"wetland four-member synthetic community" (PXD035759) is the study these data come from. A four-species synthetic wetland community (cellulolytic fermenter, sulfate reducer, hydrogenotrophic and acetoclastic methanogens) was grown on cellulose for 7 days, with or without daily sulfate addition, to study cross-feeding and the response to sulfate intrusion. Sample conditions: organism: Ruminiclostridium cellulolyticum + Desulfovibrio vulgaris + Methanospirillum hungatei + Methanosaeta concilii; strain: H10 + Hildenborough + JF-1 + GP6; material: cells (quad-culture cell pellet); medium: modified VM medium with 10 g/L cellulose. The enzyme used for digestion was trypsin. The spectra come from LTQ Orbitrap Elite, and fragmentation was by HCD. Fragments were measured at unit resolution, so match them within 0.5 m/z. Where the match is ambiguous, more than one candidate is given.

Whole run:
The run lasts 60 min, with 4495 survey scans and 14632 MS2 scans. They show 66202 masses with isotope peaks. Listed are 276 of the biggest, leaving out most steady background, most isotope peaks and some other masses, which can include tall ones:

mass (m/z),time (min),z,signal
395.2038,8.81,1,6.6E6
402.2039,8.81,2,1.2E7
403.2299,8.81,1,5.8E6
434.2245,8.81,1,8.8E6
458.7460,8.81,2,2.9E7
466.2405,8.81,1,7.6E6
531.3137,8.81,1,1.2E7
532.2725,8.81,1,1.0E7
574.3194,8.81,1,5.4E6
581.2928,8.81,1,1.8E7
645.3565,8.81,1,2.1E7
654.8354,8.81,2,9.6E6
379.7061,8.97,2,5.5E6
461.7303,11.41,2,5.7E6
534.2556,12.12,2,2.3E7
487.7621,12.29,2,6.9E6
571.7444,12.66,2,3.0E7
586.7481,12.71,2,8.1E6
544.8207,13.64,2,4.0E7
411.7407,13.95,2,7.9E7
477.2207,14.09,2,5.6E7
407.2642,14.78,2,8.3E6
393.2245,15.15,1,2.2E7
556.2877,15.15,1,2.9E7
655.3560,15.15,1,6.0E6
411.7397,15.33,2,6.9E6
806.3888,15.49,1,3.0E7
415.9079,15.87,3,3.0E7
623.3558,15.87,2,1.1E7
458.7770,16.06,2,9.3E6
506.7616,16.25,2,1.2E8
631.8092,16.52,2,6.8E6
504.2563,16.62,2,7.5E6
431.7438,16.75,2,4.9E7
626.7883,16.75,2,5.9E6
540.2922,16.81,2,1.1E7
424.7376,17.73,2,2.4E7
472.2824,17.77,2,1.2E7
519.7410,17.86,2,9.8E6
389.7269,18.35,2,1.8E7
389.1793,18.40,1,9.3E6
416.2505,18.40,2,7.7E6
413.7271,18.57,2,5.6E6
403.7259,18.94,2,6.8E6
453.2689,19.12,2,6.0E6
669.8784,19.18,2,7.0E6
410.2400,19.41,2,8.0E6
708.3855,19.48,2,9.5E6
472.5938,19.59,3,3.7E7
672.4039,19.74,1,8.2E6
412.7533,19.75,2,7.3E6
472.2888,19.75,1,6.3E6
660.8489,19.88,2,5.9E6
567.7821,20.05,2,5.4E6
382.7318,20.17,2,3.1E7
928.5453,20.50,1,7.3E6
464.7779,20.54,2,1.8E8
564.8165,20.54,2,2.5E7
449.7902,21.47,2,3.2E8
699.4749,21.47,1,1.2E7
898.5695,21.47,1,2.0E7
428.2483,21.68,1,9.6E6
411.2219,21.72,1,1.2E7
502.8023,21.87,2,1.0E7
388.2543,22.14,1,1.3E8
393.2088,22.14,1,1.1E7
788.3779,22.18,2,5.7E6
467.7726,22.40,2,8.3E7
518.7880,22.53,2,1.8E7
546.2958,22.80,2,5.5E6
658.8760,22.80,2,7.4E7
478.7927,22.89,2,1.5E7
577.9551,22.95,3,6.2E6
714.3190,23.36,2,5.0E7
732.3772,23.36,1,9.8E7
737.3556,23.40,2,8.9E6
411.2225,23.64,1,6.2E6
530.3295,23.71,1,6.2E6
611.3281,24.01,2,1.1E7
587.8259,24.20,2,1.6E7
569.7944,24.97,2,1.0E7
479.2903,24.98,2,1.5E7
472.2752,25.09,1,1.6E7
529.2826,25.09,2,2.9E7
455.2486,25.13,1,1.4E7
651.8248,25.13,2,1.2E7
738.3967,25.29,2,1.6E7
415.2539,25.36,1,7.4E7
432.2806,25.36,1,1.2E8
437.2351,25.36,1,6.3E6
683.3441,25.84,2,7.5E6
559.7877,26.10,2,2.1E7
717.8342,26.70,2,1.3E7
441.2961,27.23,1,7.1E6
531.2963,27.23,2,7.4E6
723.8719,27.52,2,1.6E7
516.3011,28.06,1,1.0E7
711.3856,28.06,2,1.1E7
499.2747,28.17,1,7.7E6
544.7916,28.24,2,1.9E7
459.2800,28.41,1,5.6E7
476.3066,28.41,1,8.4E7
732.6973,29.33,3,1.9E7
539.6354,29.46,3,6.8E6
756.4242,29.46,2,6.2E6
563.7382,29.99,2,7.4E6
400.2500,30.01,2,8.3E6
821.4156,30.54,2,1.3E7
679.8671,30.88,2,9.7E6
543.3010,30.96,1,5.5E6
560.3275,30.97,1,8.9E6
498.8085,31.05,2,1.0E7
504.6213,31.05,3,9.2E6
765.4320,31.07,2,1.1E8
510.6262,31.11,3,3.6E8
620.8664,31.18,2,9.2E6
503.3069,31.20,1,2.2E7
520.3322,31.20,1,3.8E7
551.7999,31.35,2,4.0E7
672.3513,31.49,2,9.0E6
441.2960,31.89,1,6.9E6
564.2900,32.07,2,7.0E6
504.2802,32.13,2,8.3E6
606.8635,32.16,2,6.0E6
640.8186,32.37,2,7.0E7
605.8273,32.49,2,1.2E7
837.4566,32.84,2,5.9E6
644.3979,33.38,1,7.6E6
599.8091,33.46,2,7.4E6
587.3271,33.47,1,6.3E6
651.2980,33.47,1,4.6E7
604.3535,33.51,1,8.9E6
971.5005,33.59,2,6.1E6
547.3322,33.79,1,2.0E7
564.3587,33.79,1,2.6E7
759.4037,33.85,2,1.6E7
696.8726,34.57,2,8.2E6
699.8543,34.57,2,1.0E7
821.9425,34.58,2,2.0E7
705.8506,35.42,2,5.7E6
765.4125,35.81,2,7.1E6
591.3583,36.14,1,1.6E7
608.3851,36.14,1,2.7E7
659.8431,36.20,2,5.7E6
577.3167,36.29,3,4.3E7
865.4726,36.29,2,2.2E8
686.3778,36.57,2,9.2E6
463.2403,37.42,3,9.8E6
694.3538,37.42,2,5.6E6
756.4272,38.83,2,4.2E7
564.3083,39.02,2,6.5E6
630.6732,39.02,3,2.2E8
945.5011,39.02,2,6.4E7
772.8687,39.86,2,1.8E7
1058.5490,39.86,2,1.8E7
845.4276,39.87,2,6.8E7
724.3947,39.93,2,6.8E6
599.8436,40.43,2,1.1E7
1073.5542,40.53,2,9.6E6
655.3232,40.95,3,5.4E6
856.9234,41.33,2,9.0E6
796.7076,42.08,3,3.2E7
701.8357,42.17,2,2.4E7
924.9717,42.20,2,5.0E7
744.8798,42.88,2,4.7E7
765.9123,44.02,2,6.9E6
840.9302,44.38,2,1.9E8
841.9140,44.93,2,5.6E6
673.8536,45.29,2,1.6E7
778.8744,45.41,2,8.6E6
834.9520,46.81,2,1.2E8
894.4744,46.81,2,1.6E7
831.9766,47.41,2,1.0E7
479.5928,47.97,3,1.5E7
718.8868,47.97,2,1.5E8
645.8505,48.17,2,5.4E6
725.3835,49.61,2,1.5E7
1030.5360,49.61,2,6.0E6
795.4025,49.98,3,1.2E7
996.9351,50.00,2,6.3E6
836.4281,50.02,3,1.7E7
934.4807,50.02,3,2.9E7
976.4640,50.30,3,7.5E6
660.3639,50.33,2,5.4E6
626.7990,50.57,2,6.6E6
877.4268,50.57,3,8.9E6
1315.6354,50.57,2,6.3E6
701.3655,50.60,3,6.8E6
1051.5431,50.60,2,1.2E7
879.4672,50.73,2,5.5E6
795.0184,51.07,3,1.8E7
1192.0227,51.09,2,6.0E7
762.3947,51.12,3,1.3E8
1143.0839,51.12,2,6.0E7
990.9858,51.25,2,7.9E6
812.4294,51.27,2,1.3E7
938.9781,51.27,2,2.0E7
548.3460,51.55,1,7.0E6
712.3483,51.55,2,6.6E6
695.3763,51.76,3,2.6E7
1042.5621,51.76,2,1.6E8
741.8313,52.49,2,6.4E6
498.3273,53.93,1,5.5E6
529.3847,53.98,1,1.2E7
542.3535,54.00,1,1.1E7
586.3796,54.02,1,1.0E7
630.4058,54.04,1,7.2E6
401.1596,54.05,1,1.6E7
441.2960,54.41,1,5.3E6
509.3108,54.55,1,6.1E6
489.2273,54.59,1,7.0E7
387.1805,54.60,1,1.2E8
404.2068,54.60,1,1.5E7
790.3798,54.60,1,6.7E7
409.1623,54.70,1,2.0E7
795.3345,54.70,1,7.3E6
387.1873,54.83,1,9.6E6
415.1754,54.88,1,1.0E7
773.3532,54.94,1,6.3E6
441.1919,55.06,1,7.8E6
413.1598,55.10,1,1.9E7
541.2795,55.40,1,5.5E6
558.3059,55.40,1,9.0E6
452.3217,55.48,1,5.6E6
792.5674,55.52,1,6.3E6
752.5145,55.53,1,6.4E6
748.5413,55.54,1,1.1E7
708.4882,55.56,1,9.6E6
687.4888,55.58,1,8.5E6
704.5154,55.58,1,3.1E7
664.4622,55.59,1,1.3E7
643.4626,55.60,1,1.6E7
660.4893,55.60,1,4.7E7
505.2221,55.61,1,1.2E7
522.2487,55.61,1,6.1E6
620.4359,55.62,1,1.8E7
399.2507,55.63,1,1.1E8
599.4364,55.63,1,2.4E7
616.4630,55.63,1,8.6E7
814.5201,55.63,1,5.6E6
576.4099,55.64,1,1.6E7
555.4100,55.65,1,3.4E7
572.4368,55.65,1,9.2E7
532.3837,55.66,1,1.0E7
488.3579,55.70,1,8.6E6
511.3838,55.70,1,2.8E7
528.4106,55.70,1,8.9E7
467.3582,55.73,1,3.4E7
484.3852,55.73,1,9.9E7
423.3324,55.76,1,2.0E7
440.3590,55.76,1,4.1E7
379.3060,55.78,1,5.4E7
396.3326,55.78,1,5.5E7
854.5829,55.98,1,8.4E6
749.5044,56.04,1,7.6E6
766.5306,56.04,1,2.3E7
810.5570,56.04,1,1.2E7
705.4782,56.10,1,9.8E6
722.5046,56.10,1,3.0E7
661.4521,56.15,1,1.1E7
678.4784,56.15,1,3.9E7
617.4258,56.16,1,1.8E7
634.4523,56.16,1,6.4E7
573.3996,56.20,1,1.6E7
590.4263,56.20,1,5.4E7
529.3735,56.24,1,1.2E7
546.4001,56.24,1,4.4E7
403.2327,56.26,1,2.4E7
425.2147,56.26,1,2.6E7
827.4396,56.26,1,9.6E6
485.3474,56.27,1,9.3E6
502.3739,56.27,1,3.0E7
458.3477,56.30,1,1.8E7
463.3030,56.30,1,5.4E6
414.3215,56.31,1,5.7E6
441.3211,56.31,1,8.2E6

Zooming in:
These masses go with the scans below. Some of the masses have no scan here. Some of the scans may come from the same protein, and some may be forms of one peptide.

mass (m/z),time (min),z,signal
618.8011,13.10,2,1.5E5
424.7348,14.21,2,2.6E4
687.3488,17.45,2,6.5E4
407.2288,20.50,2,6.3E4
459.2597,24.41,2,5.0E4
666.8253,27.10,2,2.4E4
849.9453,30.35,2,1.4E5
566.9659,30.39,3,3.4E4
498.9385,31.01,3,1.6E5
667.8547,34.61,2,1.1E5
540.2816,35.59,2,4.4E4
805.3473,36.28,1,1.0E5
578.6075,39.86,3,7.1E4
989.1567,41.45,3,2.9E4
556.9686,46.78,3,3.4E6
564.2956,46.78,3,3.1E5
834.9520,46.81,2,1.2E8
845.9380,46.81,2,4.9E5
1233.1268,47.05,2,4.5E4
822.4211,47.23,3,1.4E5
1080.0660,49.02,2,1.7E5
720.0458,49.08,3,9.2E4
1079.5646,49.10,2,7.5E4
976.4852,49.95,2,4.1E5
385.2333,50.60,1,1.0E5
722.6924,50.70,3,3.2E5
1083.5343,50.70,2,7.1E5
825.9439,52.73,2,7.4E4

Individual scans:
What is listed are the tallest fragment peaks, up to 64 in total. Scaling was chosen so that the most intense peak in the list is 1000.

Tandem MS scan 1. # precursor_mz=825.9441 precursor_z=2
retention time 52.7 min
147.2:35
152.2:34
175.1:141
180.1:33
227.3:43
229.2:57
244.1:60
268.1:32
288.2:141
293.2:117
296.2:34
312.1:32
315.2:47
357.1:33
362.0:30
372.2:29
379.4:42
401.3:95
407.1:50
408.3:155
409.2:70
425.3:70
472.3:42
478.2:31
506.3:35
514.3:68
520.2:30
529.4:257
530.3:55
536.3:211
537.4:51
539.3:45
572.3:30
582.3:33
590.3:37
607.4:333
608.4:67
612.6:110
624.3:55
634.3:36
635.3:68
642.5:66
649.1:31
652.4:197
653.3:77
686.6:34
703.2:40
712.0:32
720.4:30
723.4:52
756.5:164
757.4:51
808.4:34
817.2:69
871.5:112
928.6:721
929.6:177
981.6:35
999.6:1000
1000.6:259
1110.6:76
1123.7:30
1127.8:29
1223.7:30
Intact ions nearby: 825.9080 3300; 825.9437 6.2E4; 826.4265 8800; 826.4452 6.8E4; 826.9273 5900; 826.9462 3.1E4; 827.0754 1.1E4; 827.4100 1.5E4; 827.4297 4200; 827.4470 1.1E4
Suggested sequence: LLD[Dehydrated]QAEAGDNIGALLR
Estimated probability: 65%
Next best: LLDQAE[Dehydrated]AGDNIGALLR (confidence 25%)
Localization is not certain.
Protein: Elongation factor Tu (tuf, B8I5N8)
Interpreted peaks under the best match: 175.1 is y1, 227.3 is b2, 288.2 is y2, 296.2 is a3, 401.3 is y3, 472.3 is y4, 506.3 is b5-17, 529.4 is y5, 530.3 is y5 iso1, 624.3 is a6, 634.3 is b6-18, 635.3 is b6-17, 642.5 is y6, 652.4 is b6, 653.3 is b6 iso1, 723.4 is b7, 756.5 is y7, 757.4 is y7 iso1, 871.5 is y8, 928.6 is y9, 929.6 is y9 iso1, 999.6 is y10, 1000.6 is y10 iso1, 1110.6 is y11-18

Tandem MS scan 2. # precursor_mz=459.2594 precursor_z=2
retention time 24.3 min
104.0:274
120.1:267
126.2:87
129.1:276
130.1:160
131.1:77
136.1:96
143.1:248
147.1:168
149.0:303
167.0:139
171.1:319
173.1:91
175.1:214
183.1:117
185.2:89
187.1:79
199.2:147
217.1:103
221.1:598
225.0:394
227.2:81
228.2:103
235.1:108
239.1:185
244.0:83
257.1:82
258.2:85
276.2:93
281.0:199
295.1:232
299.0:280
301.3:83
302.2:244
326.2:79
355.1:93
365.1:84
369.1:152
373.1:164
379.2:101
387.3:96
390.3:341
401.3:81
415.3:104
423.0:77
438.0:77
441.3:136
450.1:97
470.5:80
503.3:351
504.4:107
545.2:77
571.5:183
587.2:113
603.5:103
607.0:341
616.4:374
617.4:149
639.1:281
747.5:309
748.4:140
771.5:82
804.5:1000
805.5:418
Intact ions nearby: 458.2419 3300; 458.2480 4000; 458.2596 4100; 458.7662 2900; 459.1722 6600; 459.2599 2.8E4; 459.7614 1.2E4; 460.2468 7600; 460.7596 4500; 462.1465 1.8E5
Suggested sequence: IGMLINEK
Estimated probability: 99%
Protein: Chromosome partition protein Smc (smc, B8I7R8)
Interpreted peaks: 104.0 is imm M, 143.1 is a2, 147.1 is y1, 171.1 is b2, 258.2 is y2-18, 276.2 is y2, 302.2 is b3, 387.3 is a4, 390.3 is y3, 415.3 is b4, 503.3 is y4, 504.4 is y4 iso1, 616.4 is y5, 617.4 is y5 iso1, 747.5 is y6, 748.4 is y6 iso1, 771.5 is b7, 804.5 is y7, 805.5 is y7 iso1

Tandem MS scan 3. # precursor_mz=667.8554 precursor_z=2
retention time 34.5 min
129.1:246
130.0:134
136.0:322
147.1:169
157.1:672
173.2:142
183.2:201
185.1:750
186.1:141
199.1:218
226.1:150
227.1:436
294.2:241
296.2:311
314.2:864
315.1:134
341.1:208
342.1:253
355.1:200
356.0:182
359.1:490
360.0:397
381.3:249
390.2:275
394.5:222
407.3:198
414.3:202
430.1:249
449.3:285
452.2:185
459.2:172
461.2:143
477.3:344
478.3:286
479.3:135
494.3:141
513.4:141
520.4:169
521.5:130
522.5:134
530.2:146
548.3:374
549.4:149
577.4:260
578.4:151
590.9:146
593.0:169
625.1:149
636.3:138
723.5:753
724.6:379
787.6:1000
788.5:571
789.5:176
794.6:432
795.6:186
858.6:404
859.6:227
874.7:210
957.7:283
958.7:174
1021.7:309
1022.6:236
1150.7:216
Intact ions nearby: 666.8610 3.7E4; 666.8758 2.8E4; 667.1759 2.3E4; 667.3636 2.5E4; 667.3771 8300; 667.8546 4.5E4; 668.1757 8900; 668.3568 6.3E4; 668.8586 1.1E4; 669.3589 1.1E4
Suggested sequence: SPEYAPIVALM[Oxidation]K
Estimated probability: 99%
Protein: Elongation factor Tu (tuf, B8I5N8)
Interpreted peaks: 129.1 is y1-18, 136.0 is imm Y, 147.1 is y1, 157.1 is a2, 185.1 is b2, 294.2 is y2, 296.2 is b3-18, 314.2 is b3, 390.2 is y3-17, 394.5 is y7^2+, 407.3 is y3, 449.3 is a4, 459.2 is b4-18, 477.3 is b4, 520.4 is a5, 530.2 is b5-18, 548.3 is b5, 549.4 is b5 iso1, 577.4 is y5, 787.6 is y7, 788.5 is y7 iso1, 858.6 is y8, 859.6 is y8 iso1, 1021.7 is y9, 1022.6 is y9 iso1, 1150.7 is y10

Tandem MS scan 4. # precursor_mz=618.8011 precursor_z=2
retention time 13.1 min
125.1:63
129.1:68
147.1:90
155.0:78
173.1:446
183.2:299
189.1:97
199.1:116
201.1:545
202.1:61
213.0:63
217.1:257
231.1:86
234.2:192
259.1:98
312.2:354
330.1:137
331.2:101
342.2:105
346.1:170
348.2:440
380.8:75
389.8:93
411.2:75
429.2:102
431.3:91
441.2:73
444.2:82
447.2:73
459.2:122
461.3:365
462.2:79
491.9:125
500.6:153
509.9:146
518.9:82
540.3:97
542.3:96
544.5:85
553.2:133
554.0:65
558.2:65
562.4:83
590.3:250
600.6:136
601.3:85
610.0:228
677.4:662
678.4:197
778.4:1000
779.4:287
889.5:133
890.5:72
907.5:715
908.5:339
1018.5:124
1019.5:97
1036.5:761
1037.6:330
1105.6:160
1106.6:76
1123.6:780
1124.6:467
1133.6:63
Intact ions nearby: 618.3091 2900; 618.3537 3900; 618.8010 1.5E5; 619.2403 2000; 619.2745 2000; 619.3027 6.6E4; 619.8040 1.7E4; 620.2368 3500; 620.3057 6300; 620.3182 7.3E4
Suggested sequence: LSEETSEINSK
Estimated probability: 99%
Protein: Chromosome partition protein Smc (smc, B8I7R8)
Interpreted peaks: 129.1 is y1-18, 147.1 is y1, 173.1 is a2, 183.2 is b2-18, 201.1 is b2, 217.1 is y2-17, 234.2 is y2, 312.2 is b3-18, 330.1 is b3, 348.2 is y3, 380.8 is y7-18^2+, 389.8 is y7^2+, 431.3 is a4, 441.2 is b4-18, 444.2 is y4-17, 459.2 is b4, 461.3 is y4, 462.2 is y4 iso1, 509.9 is y9-18^2+, 518.9 is y9^2+, 542.3 is b5-18, 562.4 is y10^2+, 590.3 is y5, 610.0 is precursor-18^2+, 677.4 is y6, 678.4 is y6 iso1, 778.4 is y7, 779.4 is y7 iso1, 889.5 is b8, 907.5 is y8, 908.5 is y8 iso1, 1036.5 is y9, 1037.6 is y9 iso1, 1105.6 is y10-18, 1123.6 is y10, 1124.6 is y10 iso1

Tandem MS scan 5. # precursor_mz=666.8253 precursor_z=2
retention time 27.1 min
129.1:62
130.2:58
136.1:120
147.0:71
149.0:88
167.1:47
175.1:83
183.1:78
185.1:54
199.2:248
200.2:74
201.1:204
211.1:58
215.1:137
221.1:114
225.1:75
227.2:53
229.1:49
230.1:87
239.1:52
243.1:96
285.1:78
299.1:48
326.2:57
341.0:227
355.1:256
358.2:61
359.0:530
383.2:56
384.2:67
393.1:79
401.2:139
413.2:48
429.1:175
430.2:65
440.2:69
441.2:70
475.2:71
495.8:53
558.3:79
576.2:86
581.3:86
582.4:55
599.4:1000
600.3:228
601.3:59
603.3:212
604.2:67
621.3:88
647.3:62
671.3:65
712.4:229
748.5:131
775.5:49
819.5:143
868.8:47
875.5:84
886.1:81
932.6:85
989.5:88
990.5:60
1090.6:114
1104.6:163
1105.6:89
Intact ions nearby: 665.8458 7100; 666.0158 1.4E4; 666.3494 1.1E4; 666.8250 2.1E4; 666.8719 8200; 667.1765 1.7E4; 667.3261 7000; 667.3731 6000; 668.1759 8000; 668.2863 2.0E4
Suggested sequence: EVDNYIPTPER
Estimated probability: 99%
Protein: Elongation factor Tu (tuf, B8I5N8)
Interpreted peaks: 136.1 is imm Y, 175.1 is y1, 201.1 is a2, 211.1 is b2-18, 229.1 is b2, 326.2 is b3-18, 383.2 is y3-18, 384.2 is y3-17, 401.2 is y3, 440.2 is b4-18, 441.2 is b4-17, 581.3 is y5-18, 599.4 is y5, 600.3 is y5 iso1, 603.3 is b5-18, 621.3 is b5, 712.4 is y6, 875.5 is y7, 989.5 is y8, 990.5 is y8 iso1, 1104.6 is y9, 1105.6 is y9 iso1

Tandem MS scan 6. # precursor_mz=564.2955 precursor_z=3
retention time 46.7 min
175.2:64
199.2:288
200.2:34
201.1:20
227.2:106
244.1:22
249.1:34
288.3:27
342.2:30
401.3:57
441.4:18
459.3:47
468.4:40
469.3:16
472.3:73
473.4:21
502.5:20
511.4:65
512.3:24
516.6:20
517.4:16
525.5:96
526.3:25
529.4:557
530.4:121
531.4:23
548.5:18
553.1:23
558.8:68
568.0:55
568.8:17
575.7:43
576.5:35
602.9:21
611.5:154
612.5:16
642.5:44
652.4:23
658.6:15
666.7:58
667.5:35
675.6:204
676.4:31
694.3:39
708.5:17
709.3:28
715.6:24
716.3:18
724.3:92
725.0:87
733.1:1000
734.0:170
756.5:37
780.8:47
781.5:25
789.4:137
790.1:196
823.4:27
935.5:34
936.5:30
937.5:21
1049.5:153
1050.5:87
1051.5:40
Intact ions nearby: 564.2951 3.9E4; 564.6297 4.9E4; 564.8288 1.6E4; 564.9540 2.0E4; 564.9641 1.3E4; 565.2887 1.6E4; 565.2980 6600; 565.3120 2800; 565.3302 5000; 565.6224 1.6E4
Suggested sequence: LLDQAEAGDNIGALLR and a sodium ion in place of a proton (+21.982 Da), position not fixed by the fragments
Estimated probability: 90%
Protein: Elongation factor Tu (tuf, B8I5N8)
Interpreted peaks: 175.2 is y1, 199.2 is a2, 227.2 is b2, 288.3 is y2, 342.2 is b3, 401.3 is y3, 468.4 is b9^2+, 472.3 is y4, 473.4 is y4 iso1, 525.5 is b10^2+, 529.4 is y5, 530.4 is y5 iso1, 611.5 is y12^2+, 642.5 is y6, 652.4 is b6-18, 675.6 is y13^2+, 733.1 is y14^2+, 756.5 is y7, 789.4 is y15^2+, 935.5 is b9, 1049.5 is b10, 1050.5 is b10 iso1

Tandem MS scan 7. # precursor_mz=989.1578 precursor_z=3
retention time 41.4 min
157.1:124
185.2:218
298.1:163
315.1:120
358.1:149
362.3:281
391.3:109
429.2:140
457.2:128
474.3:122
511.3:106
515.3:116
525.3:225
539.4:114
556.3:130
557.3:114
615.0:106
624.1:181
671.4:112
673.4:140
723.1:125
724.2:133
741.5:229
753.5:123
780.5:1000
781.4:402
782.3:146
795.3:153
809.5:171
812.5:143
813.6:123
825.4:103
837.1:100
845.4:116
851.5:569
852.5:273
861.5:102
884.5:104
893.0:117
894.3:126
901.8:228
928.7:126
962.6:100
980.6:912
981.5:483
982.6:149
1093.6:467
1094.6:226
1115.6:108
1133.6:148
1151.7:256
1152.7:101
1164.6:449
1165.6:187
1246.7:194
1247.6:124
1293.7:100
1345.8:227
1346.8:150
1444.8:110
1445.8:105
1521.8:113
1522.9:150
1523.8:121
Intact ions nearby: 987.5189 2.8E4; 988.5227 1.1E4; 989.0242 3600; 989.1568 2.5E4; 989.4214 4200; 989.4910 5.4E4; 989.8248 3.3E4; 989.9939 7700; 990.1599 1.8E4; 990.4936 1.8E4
Suggested sequence: AILSGNNAASM[Oxidation]SIVVNNEAIEAPSAYTNK
Estimated probability: 99%
Protein: Copper amine oxidase domain protein (Ccel_0901, B8I8P0)
Interpreted peaks: 157.1 is a2, 185.2 is b2, 362.3 is y3, 525.3 is y4, 539.4 is b6-17, 556.3 is b6, 673.4 is b14^2+, 723.1 is b15^2+, 741.5 is b8, 780.5 is y7, 781.4 is y7 iso1, 812.5 is b9, 837.1 is b17^2+, 851.5 is y8, 852.5 is y8 iso1, 901.8 is b18^2+, 962.6 is y9-18, 980.6 is y9, 981.5 is y9 iso1, 1093.6 is y10, 1094.6 is y10 iso1, 1115.6 is b12-18, 1133.6 is b12, 1164.6 is y11, 1165.6 is y11 iso1, 1246.7 is b13, 1247.6 is b13 iso1, 1293.7 is y12, 1345.8 is b14, 1346.8 is b14 iso1, 1444.8 is b15, 1445.8 is b15 iso1, 1521.8 is y14

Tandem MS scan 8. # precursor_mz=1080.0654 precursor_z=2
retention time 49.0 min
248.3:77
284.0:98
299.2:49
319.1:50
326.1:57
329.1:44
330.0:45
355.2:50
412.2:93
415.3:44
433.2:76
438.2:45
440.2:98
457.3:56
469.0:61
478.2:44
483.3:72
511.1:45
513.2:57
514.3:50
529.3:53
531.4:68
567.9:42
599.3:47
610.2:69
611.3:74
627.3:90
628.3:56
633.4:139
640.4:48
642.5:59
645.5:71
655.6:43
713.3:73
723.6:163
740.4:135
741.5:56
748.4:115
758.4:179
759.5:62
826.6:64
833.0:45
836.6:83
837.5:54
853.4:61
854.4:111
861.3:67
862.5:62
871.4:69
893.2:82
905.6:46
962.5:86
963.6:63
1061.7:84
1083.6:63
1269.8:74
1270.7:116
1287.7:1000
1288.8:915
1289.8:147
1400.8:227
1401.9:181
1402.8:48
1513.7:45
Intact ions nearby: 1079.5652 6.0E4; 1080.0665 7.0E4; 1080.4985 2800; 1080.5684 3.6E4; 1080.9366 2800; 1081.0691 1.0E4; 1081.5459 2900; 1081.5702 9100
Suggested sequence: ATEQTNLLPEVTIDSLNATK as its M+1 isotope
Estimated probability: 99%
Protein: DUF2935 domain-containing protein (Ccel_0319, B8I5N9)
Interpreted peaks: 248.3 is y2, 284.0 is b3-18, 319.1 is y3, 412.2 is b4-18, 415.3 is y4-18, 433.2 is y4, 513.2 is b5-18, 529.3 is y5-17, 627.3 is b6-18, 633.4 is y6, 645.5 is b6, 740.4 is b7-18, 748.4 is y7, 758.4 is b7, 759.5 is b7 iso1, 853.4 is b8-18, 854.4 is b8-17, 871.4 is b8, 962.5 is y9, 963.6 is y9 iso1, 1061.7 is y10, 1270.7 is y12-17, 1287.7 is y12, 1288.8 is y12 iso1, 1400.8 is y13, 1401.9 is y13 iso1

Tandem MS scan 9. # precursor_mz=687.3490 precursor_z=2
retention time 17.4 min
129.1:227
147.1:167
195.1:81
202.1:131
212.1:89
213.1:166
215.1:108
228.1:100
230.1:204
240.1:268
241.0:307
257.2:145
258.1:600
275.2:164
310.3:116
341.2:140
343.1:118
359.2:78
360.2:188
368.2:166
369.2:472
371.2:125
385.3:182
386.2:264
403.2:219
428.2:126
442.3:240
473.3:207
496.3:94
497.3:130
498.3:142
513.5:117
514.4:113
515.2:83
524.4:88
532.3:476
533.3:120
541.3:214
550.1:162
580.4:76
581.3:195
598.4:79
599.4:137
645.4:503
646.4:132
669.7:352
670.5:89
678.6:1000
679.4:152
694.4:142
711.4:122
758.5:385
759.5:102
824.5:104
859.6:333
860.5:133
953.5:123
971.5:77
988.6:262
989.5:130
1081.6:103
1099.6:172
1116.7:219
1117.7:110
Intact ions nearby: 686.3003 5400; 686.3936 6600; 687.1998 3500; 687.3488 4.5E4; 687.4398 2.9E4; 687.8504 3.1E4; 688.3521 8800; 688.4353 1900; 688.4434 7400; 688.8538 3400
Suggested sequence: QEQETLLEQQK
Estimated probability: 99%
Protein: Chromosome partition protein Smc (smc, B8I7R8)
Interpreted peaks: 147.1 is y1, 230.1 is a2, 240.1 is b2-18, 257.2 is y2-18, 258.1 is b2, 275.2 is y2, 368.2 is b3-18, 369.2 is b3-17, 385.3 is y3-18, 386.2 is b3, 403.2 is y3, 497.3 is b4-18, 498.3 is b4-17, 515.2 is b4, 532.3 is y4, 533.3 is y4 iso1, 598.4 is b5-18, 599.4 is b5-17, 645.4 is y5, 646.4 is y5 iso1, 678.6 is precursor-18^2+, 711.4 is b6-18, 758.5 is y6, 759.5 is y6 iso1, 824.5 is b7-18, 859.6 is y7, 860.5 is y7 iso1, 953.5 is b8-18, 971.5 is b8, 988.6 is y8, 989.5 is y8 iso1, 1081.6 is b9-18, 1099.6 is b9, 1116.7 is y9, 1117.7 is y9 iso1

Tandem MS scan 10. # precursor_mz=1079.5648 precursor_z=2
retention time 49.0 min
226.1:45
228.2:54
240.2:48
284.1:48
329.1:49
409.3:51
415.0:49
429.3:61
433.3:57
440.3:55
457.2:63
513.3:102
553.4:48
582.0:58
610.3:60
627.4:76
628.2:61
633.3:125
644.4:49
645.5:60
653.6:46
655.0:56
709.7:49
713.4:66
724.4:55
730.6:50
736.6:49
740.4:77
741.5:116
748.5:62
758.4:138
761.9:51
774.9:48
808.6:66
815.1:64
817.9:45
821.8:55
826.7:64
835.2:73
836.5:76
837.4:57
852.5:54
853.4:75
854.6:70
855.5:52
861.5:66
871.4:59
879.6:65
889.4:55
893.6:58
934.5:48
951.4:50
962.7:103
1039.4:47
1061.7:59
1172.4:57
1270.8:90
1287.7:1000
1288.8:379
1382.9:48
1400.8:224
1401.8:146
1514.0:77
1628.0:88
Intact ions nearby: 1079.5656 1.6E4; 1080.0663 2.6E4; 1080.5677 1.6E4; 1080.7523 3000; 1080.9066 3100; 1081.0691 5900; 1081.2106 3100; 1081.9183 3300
Suggested sequence: ATEQTNLLPEVTIDSLNATK
Estimated probability: 99%
Protein: DUF2935 domain-containing protein (Ccel_0319, B8I5N9)
Interpreted peaks: 284.1 is b3-18, 433.3 is y4, 513.3 is b5-18, 627.4 is b6-18, 633.3 is y6, 644.4 is y12^2+, 645.5 is b6, 740.4 is b7-18, 741.5 is b7-17, 748.5 is y7, 758.4 is b7, 861.5 is y8, 871.4 is b8, 951.4 is b9-17, 962.7 is y9, 1061.7 is y10, 1270.8 is y12-17, 1287.7 is y12, 1288.8 is y12 iso1, 1400.8 is y13, 1401.8 is y13 iso1, 1514.0 is y14, 1628.0 is y15

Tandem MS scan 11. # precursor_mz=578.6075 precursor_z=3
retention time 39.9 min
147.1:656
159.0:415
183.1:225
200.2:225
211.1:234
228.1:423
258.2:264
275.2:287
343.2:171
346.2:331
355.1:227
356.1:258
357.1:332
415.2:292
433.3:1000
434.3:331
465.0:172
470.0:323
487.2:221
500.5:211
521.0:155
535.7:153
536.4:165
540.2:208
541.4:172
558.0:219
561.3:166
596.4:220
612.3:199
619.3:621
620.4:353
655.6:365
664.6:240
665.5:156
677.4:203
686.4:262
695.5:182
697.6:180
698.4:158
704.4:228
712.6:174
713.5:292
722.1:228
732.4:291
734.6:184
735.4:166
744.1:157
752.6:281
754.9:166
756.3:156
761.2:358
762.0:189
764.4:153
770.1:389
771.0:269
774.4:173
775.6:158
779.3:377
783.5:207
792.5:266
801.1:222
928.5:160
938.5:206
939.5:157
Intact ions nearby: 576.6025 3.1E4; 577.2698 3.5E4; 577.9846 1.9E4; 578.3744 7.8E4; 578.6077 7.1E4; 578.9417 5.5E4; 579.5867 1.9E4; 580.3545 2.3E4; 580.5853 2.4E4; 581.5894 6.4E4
Suggested sequence: no peptide assigned

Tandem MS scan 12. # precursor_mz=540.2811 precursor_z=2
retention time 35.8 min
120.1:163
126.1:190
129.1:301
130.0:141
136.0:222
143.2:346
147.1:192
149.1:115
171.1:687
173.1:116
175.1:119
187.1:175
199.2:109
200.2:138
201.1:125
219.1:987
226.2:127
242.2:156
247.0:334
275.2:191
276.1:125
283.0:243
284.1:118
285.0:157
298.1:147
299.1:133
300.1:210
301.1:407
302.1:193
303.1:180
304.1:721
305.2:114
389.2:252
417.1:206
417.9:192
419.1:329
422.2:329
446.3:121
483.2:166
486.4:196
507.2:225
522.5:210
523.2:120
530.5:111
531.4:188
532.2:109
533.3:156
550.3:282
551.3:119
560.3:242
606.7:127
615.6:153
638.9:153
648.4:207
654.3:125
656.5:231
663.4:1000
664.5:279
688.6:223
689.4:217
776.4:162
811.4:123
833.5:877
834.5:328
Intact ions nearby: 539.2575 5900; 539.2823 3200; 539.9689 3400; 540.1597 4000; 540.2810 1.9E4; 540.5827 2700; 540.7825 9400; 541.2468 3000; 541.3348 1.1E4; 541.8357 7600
Suggested sequence: DMGIIQFQK
Estimated probability: 99%
Protein: Transcriptional regulator, Crp/Fnr family (Ccel_1360, B8I1B6)
Interpreted peaks: 120.1 is imm F, 129.1 is y1-18, 147.1 is y1, 219.1 is a2, 247.0 is b2, 275.2 is y2, 304.1 is b3, 417.1 is b4, 422.2 is y3, 531.4 is precursor-18^2+, 533.3 is y4-17, 550.3 is y4, 551.3 is y4 iso1, 663.4 is y5, 664.5 is y5 iso1, 776.4 is y6, 833.5 is y7, 834.5 is y7 iso1

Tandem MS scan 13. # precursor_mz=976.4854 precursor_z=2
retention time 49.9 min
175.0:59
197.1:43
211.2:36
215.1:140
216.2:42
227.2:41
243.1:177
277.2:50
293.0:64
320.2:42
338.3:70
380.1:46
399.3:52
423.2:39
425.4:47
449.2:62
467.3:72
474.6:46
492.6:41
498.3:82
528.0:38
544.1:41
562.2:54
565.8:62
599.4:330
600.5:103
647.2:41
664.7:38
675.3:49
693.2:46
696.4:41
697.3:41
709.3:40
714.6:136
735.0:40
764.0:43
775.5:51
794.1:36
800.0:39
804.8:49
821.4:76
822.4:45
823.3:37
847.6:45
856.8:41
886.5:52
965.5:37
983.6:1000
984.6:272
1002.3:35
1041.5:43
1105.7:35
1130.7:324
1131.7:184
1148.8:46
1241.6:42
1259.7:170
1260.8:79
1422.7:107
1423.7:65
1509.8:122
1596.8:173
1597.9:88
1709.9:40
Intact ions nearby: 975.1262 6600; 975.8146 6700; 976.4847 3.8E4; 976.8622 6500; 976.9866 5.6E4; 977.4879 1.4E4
Suggested sequence: ELLSSYEFPGDDTPIIR
Estimated probability: 99%
Protein: Elongation factor Tu (tuf, B8I5N8)
Interpreted peaks: 175.0 is y1, 215.1 is a2, 243.1 is b2, 338.3 is b3-18, 425.4 is b4-18, 498.3 is y4, 565.8 is y10^2+, 599.4 is y5, 600.5 is y5 iso1, 675.3 is b6-18, 696.4 is y6-18, 697.3 is y6-17, 714.6 is y6, 886.5 is y8, 965.5 is y9-18, 983.6 is y9, 984.6 is y9 iso1, 1130.7 is y10, 1131.7 is y10 iso1, 1241.6 is y11-18, 1259.7 is y11, 1260.8 is y11 iso1, 1422.7 is y12, 1423.7 is y12 iso1, 1509.8 is y13, 1596.8 is y14, 1597.9 is y14 iso1, 1709.9 is y15

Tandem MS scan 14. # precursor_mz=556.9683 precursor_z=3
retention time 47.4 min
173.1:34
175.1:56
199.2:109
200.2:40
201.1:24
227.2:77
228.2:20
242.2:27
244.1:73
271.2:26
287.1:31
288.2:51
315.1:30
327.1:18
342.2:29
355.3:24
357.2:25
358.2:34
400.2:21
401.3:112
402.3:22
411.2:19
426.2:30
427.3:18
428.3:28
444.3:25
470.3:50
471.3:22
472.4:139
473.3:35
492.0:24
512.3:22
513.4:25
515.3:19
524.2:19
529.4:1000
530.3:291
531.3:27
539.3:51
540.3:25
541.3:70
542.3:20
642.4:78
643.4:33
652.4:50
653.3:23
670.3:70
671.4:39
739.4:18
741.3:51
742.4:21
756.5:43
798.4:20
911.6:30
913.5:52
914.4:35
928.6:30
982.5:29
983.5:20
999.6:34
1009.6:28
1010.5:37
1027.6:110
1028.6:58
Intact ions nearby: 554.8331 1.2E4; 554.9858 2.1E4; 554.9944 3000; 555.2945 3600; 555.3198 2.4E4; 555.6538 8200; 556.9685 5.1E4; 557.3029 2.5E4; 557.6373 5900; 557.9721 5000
Compared with scan 6, this peptide measures about 21.98 Da lighter. Recurring here: scan 6's b3, y1, y2, y3, y4, y5, y6 and y7. Moved by the same mass: that scan's b9 to 913.5, b10 to 1027.6.
Suggested sequence: LLDQAEAGDNIGALLR
Estimated probability: 99%
Protein: Elongation factor Tu (tuf, B8I5N8)
Interpreted peaks: 175.1 is y1, 199.2 is a2, 227.2 is b2, 288.2 is y2, 342.2 is b3, 401.3 is y3, 402.3 is y3 iso1, 470.3 is b4, 472.4 is y4, 473.3 is y4 iso1, 512.3 is y5-17, 529.4 is y5, 530.3 is y5 iso1, 541.3 is b5, 542.3 is b5 iso1, 642.4 is y6, 643.4 is y6 iso1, 652.4 is b6-18, 670.3 is b6, 671.4 is b6 iso1, 741.3 is b7, 742.4 is b7 iso1, 756.5 is y7, 798.4 is b8, 913.5 is b9, 914.4 is b9 iso1, 928.6 is y9, 999.6 is y10, 1027.6 is b10, 1028.6 is b10 iso1

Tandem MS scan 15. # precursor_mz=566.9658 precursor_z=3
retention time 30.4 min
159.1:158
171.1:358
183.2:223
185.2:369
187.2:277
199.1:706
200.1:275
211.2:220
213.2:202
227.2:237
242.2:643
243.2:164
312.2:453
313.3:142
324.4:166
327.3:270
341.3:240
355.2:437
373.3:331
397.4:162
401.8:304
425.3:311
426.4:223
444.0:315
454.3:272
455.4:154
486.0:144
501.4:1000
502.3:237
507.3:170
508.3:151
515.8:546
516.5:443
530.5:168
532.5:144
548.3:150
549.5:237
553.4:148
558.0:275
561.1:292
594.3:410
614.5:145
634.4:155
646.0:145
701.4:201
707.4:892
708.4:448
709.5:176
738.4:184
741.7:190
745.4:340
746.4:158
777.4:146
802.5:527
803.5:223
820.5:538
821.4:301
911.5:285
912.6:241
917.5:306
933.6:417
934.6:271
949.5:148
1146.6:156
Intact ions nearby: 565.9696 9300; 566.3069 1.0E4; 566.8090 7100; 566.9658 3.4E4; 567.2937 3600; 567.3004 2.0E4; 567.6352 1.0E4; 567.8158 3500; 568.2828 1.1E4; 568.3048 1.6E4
Suggested sequence: GAILVVSAADGPM[Oxidation]PQTR
Estimated probability: 99%
Protein: Elongation factor Tu (tuf, B8I5N8)
Interpreted peaks: 242.2 is b3, 327.3 is a4, 355.2 is b4, 373.3 is y6^2+, 401.8 is y7^2+, 454.3 is b5, 501.4 is y4, 502.3 is y4 iso1, 530.5 is y10^2+, 553.4 is b6, 561.1 is precursor-18^3+, 614.5 is y12-18^2+, 745.4 is y6, 746.4 is y6 iso1, 802.5 is y7, 803.5 is y7 iso1, 917.5 is y8, 1146.6 is y11

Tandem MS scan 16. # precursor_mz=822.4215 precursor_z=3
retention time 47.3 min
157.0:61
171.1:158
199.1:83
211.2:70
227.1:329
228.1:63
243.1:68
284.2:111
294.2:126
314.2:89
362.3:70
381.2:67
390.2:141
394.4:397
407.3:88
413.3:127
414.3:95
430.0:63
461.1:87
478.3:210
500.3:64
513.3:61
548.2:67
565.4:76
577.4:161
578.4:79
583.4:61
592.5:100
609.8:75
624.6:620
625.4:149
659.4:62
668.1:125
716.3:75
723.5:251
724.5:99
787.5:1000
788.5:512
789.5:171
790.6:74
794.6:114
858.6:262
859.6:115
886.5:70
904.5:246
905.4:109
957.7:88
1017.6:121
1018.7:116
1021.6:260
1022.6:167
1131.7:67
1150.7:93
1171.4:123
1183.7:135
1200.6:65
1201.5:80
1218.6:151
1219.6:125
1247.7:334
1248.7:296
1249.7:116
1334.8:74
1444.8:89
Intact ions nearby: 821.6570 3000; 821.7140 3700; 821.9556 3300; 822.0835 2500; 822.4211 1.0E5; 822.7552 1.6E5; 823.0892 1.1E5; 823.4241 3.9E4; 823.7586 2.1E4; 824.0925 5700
Against scan 3, this peptide measures about 1130.55 Da heavier. Recurring here: that scan's y2, y3, y5, y7, y7^2+, y8, y9 and y10. Shifted by that mass: that scan's b3 to 1444.8 (b14 here).
Suggested sequence: VALESTSTDINSPEYAPIVALM[Oxidation]K
Estimated probability: 99%
Protein: Elongation factor Tu (tuf, B8I5N8)
Interpreted peaks: 171.1 is b2, 284.2 is b3, 294.2 is y2, 390.2 is y3-17, 394.4 is y7^2+, 407.3 is y3, 413.3 is b4, 430.0 is y8^2+, 478.3 is y4, 500.3 is b5, 577.4 is y5, 578.4 is y5 iso1, 583.4 is b6-18, 609.8 is b12^2+, 624.6 is y11^2+, 668.1 is y12^2+, 787.5 is y7, 788.5 is y7 iso1, 858.6 is y8, 859.6 is y8 iso1, 886.5 is b9-18, 904.5 is b9, 905.4 is b9 iso1, 1017.6 is b10, 1021.6 is y9, 1022.6 is y9 iso1, 1131.7 is b11, 1150.7 is y10, 1183.7 is y22^2+, 1200.6 is b12-18, 1201.5 is b12-17, 1218.6 is b12, 1219.6 is b12 iso1, 1247.7 is y11, 1248.7 is y11 iso1, 1334.8 is y12, 1444.8 is b14

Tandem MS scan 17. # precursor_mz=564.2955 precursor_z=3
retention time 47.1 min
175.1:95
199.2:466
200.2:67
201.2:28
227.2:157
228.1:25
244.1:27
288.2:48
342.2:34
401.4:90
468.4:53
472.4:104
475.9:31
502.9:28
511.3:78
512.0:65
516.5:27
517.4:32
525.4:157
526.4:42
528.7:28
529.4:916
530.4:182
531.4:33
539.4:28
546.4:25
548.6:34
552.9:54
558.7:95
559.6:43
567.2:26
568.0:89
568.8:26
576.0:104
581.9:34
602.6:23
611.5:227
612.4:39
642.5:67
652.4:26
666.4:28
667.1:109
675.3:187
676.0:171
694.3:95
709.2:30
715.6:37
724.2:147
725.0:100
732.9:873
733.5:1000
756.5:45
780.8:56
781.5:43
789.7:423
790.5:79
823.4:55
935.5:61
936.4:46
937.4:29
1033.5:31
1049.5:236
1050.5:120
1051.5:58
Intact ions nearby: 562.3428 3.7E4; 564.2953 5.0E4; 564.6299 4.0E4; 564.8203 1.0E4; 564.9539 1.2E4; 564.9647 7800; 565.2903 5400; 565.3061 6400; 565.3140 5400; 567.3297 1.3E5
The same precursor as scan 6 and at about the same time. Shared peaks include that scan's y4, y5, y6, y7, y12^2+, y13^2+, y14^2+ and y15^2+.
Suggested sequence: LLDQAEAGDNIGALLR + a sodium ion in place of a proton (+21.982 Da) (site open)
Estimated probability: 90%
Protein: Elongation factor Tu (tuf, B8I5N8)
Interpreted peaks: 175.1 is y1, 199.2 is a2, 227.2 is b2, 288.2 is y2, 342.2 is b3, 401.4 is y3, 468.4 is b9^2+, 472.4 is y4, 475.9 is y9^2+, 525.4 is b10^2+, 529.4 is y5, 530.4 is y5 iso1, 558.7 is precursor-18^3+, 576.0 is y11^2+, 581.9 is b11^2+, 611.5 is y12^2+, 642.5 is y6, 652.4 is b6-18, 675.3 is y13^2+, 732.9 is y14^2+, 756.5 is y7, 789.7 is y15^2+, 935.5 is b9, 936.4 is b9 iso1, 1049.5 is b10, 1050.5 is b10 iso1

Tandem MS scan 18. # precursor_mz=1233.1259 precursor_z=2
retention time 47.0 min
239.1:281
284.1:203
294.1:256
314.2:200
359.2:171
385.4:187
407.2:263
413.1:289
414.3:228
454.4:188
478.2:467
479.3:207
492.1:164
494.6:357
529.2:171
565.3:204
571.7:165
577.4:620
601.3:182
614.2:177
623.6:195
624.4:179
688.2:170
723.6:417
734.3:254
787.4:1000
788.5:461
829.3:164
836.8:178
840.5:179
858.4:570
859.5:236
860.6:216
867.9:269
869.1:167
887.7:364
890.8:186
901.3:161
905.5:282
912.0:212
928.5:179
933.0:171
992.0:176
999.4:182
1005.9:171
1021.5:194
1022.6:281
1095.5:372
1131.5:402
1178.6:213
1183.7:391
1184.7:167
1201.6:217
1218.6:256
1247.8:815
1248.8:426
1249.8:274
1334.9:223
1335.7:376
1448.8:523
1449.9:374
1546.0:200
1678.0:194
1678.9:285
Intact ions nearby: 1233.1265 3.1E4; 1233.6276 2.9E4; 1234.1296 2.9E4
The same neutral mass as scan 16, at another charge and at about the same time. The peaks in common include scan 16's y4, y5, y7, y8, y9, y11, y11^2+ and y22^2+.
Suggested sequence: VALESTSTDINSPEYAPIVALM[Oxidation]K
Estimated probability: 99%
Protein: Elongation factor Tu (tuf, B8I5N8)
Interpreted peaks: 284.1 is b3, 294.1 is y2, 407.2 is y3, 413.1 is b4, 478.2 is y4, 577.4 is y5, 601.3 is b6, 624.4 is y11^2+, 787.4 is y7, 788.5 is y7 iso1, 840.5 is y8-18, 858.4 is y8, 859.5 is y8 iso1, 933.0 is y17^2+, 1021.5 is y9, 1131.5 is b11, 1183.7 is y22^2+, 1201.6 is b12-17, 1218.6 is b12, 1247.8 is y11, 1248.8 is y11 iso1, 1448.8 is y13, 1449.9 is y13 iso1, 1678.9 is b16

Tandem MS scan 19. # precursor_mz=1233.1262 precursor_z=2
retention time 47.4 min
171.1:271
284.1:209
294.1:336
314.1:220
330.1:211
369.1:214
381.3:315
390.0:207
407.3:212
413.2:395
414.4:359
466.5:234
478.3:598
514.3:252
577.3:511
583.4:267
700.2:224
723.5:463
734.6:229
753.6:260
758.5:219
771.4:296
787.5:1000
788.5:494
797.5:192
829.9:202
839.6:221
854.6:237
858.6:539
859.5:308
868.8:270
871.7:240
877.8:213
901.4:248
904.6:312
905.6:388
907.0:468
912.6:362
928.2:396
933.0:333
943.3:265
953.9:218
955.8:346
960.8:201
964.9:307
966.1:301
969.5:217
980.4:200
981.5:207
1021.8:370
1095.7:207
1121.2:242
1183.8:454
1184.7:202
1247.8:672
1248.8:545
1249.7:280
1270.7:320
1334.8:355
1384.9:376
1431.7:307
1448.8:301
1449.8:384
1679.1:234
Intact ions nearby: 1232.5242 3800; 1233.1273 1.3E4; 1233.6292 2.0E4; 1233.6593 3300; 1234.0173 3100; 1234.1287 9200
The same precursor as scan 18 and at about the same time. The peaks in common include scan 18's y5, y7, y8, y9, y11, y13, y17^2+ and y22^2+.
Suggested sequence: VALESTSTDINSPEYAPIVALM[Oxidation]K
Estimated probability: 99%
Protein: Elongation factor Tu (tuf, B8I5N8)
Interpreted peaks: 171.1 is b2, 284.1 is b3, 294.1 is y2, 407.3 is y3, 413.2 is b4, 478.3 is y4, 577.3 is y5, 583.4 is b6-18, 771.4 is b8-18, 787.5 is y7, 788.5 is y7 iso1, 858.6 is y8, 859.5 is y8 iso1, 904.6 is b9, 933.0 is y17^2+, 1021.8 is y9, 1183.8 is y22^2+, 1247.8 is y11, 1248.8 is y11 iso1, 1334.8 is y12, 1448.8 is y13, 1679.1 is b16

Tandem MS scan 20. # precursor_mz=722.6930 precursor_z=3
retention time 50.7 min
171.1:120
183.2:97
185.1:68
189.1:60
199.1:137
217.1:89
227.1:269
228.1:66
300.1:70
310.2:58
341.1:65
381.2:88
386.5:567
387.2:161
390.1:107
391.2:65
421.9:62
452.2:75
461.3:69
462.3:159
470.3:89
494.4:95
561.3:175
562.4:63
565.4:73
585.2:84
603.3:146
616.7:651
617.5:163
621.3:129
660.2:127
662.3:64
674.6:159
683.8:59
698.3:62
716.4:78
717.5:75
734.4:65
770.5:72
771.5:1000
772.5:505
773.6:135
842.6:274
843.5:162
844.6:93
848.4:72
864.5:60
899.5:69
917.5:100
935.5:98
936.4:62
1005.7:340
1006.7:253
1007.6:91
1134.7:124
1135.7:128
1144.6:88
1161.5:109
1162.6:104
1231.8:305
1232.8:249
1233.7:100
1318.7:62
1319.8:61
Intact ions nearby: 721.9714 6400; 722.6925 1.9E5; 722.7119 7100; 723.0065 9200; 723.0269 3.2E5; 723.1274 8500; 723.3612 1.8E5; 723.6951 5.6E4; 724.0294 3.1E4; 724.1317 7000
Suggested sequence: ESTSTDINSPEYAPIVALMK
Estimated probability: 99%
Protein: Elongation factor Tu (tuf, B8I5N8)
Interpreted peaks: 189.1 is a2, 199.1 is b2-18, 217.1 is b2, 300.1 is b3-18, 386.5 is y7^2+, 421.9 is y8^2+, 462.3 is y4, 561.3 is y5, 562.4 is y5 iso1, 603.3 is b6-18, 616.7 is y11^2+, 621.3 is b6, 660.2 is y12^2+, 674.6 is y6, 698.3 is b13^2+, 716.4 is b7-18, 734.4 is b7, 771.5 is y7, 772.5 is y7 iso1, 842.6 is y8, 843.5 is y8 iso1, 848.4 is b8, 917.5 is b9-18, 935.5 is b9, 936.4 is b9 iso1, 1005.7 is y9, 1006.7 is y9 iso1, 1134.7 is y10, 1161.5 is b11, 1231.8 is y11, 1232.8 is y11 iso1, 1318.7 is y12, 1319.8 is y12 iso1

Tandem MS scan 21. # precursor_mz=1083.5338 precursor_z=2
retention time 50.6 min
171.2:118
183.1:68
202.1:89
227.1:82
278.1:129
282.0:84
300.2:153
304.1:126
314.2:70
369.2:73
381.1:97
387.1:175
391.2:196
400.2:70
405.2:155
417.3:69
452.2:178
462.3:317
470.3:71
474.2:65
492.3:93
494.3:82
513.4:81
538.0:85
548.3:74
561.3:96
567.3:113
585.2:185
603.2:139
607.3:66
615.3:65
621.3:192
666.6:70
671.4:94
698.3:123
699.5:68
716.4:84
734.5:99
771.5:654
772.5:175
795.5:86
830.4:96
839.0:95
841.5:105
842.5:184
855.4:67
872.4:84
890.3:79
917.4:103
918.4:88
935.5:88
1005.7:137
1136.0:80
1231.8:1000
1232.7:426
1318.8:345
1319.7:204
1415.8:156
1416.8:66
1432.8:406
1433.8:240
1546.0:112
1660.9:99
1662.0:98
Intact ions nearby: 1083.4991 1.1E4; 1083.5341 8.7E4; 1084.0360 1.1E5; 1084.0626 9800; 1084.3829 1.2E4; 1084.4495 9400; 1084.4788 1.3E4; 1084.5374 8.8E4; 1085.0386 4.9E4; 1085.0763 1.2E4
Same neutral mass as scan 20, at another charge and at about the same time. The peaks in common include scan 20's b9, y4, y5, y7, y8, y9, y11 and y12.
Suggested sequence: ESTSTDINSPEYAPIVALMK
Estimated probability: 99%
Protein: Elongation factor Tu (tuf, B8I5N8)
Interpreted peaks: 278.1 is y2, 300.2 is b3-18, 387.1 is b4-18, 391.2 is y3, 405.2 is b4, 462.3 is y4, 561.3 is y5, 603.2 is b6-18, 621.3 is b6, 716.4 is b7-18, 734.5 is b7, 771.5 is y7, 772.5 is y7 iso1, 830.4 is b8-18, 842.5 is y8, 917.4 is b9-18, 935.5 is b9, 1005.7 is y9, 1231.8 is y11, 1232.7 is y11 iso1, 1318.8 is y12, 1319.7 is y12 iso1, 1415.8 is y13-17, 1416.8 is y13-17 iso1, 1432.8 is y13, 1433.8 is y13 iso1, 1546.0 is y14, 1660.9 is y15, 1662.0 is y15 iso1

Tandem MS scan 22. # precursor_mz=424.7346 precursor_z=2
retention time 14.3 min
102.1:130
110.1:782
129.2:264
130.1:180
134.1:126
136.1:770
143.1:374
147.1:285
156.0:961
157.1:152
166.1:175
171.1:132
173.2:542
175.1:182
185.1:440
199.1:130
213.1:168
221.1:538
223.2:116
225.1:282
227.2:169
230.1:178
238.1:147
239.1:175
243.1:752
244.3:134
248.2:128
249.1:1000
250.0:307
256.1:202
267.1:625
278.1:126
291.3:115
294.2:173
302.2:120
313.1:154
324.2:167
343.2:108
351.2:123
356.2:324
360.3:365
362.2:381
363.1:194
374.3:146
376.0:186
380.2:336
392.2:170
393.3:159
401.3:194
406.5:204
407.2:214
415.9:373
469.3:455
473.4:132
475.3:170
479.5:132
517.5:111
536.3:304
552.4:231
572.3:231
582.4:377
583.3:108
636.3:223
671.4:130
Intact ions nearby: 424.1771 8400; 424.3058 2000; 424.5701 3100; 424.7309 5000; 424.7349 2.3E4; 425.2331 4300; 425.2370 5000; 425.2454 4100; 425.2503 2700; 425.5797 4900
Suggested sequence: EHILLSH
Estimated probability: 99%
Protein: Elongation factor Tu (tuf, B8I5N8)
Interpreted peaks: 102.1 is a1, 110.1 is imm H, 156.0 is y1, 225.1 is y2-18, 239.1 is a2, 243.1 is y2, 249.1 is b2-18, 267.1 is b2, 356.2 is y3, 360.3 is y6^2+, 362.2 is b3-18, 380.2 is b3, 415.9 is precursor-18^2+, 469.3 is y4, 475.3 is b4-18, 582.4 is y5, 583.3 is y5 iso1

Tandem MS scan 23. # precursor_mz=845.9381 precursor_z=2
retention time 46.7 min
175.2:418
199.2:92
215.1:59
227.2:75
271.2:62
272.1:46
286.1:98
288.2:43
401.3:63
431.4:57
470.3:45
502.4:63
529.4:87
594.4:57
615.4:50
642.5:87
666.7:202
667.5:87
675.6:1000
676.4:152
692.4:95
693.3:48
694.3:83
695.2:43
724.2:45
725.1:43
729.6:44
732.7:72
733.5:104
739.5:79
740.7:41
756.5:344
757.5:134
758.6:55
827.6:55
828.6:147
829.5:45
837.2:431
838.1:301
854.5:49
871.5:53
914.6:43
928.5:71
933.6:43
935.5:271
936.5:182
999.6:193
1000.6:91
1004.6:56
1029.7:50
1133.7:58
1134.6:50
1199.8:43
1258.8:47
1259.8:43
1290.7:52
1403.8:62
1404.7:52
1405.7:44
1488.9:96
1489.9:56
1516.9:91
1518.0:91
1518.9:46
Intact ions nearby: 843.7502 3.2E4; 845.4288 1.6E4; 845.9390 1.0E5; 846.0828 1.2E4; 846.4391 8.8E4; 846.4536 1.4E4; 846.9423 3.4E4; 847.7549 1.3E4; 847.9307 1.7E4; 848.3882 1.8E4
Same neutral mass as scan 6, in a different charge state and at about the same time. A modification may sit on another residue here, which would move the fragments between the two sites. Shared peaks include scan 6's b2, b9, y1, y2, y3, y5, y6 and y7.
Suggested sequence: LLDQAEAGDNIGALLR with a sodium ion in place of a proton (+21.982 Da); the site is not settled
Estimated probability: 90%
Protein: Elongation factor Tu (tuf, B8I5N8)
Interpreted peaks: 175.2 is y1, 199.2 is a2, 227.2 is b2, 271.2 is y2-17, 288.2 is y2, 401.3 is y3, 529.4 is y5, 642.5 is y6, 692.4 is b6, 693.3 is b6 iso1, 739.5 is y7-17, 740.7 is y7-17 iso1, 756.5 is y7, 757.5 is y7 iso1, 837.2 is precursor-18^2+, 854.5 is y8-17, 871.5 is y8, 928.5 is y9, 935.5 is b9, 936.5 is b9 iso1, 999.6 is y10, 1000.6 is y10 iso1, 1199.8 is y12, 1290.7 is b13, 1403.8 is b14, 1404.7 is b14 iso1, 1516.9 is b15, 1518.0 is b15 iso1

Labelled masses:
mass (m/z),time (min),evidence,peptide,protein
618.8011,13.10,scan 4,LSEETSEINSK,smc
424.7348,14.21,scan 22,EHILLSH,tuf
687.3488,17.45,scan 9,QEQETLLEQQK,smc
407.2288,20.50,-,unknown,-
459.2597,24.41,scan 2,IGMLINEK,smc
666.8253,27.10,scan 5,EVDNYIPTPER,tuf
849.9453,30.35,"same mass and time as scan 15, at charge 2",GAILVVSAADGPM[Oxidation]PQTR,tuf
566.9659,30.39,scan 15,GAILVVSAADGPM[Oxidation]PQTR,tuf
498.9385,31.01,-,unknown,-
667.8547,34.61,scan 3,SPEYAPIVALM[Oxidation]K,tuf
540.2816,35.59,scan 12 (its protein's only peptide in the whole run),DMGIIQFQK,"Transcriptional regulator, Crp/Fnr family (B8I1B6) (rests on one peptide)"
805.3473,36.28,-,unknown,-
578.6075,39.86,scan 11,unknown,-
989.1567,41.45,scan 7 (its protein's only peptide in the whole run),AILSGNNAASM[Oxidation]SIVVNNEAIEAPSAYTNK,Copper amine oxidase domain protein (B8I8P0) (rests on one peptide)
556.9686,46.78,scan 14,LLDQAEAGDNIGALLR,tuf
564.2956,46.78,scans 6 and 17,LLDQAEAGDNIGALLR with a sodium ion in place of a proton (+21.982 Da); the site is not settled,tuf
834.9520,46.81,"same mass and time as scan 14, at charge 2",LLDQAEAGDNIGALLR,tuf
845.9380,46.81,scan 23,"LLDQAEAGDNIGALLR and a sodium ion in place of a proton (+21.982 Da), position not fixed by the fragments",tuf
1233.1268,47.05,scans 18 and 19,VALESTSTDINSPEYAPIVALM[Oxidation]K,tuf
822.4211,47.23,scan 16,VALESTSTDINSPEYAPIVALM[Oxidation]K,tuf
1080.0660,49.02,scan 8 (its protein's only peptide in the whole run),ATEQTNLLPEVTIDSLNATK as its M+1 isotope,DUF2935 domain-containing protein (B8I5N9) (rests on one peptide)
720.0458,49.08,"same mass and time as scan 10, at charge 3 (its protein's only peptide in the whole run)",ATEQTNLLPEVTIDSLNATK,DUF2935 domain-containing protein (B8I5N9) (rests on one peptide)
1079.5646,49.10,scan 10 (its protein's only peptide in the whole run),ATEQTNLLPEVTIDSLNATK,DUF2935 domain-containing protein (B8I5N9) (rests on one peptide)
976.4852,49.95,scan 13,ELLSSYEFPGDDTPIIR,tuf
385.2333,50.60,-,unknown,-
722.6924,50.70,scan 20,ESTSTDINSPEYAPIVALMK,tuf
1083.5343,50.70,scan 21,ESTSTDINSPEYAPIVALMK,tuf
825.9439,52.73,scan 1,LLD[Dehydrated]QAEAGDNIGALLR (site uncertain),tuf

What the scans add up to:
- Scans 1, 3, 5, 6, 13, 14, 15, 16, 17, 18, 19, 20, 21, 22 and 23: 8 peptides of Elongation factor Tu (tuf, B8I5N8). These scans cover residues 101-124, 156-172, 177-210 and 271-286 of its 400 residues.
- Scans 2, 4 and 9: 3 peptides of Chromosome partition protein Smc (smc, B8I7R8). These scans cover residues 321-331, 756-763 and 769-779 of its 1190 residues.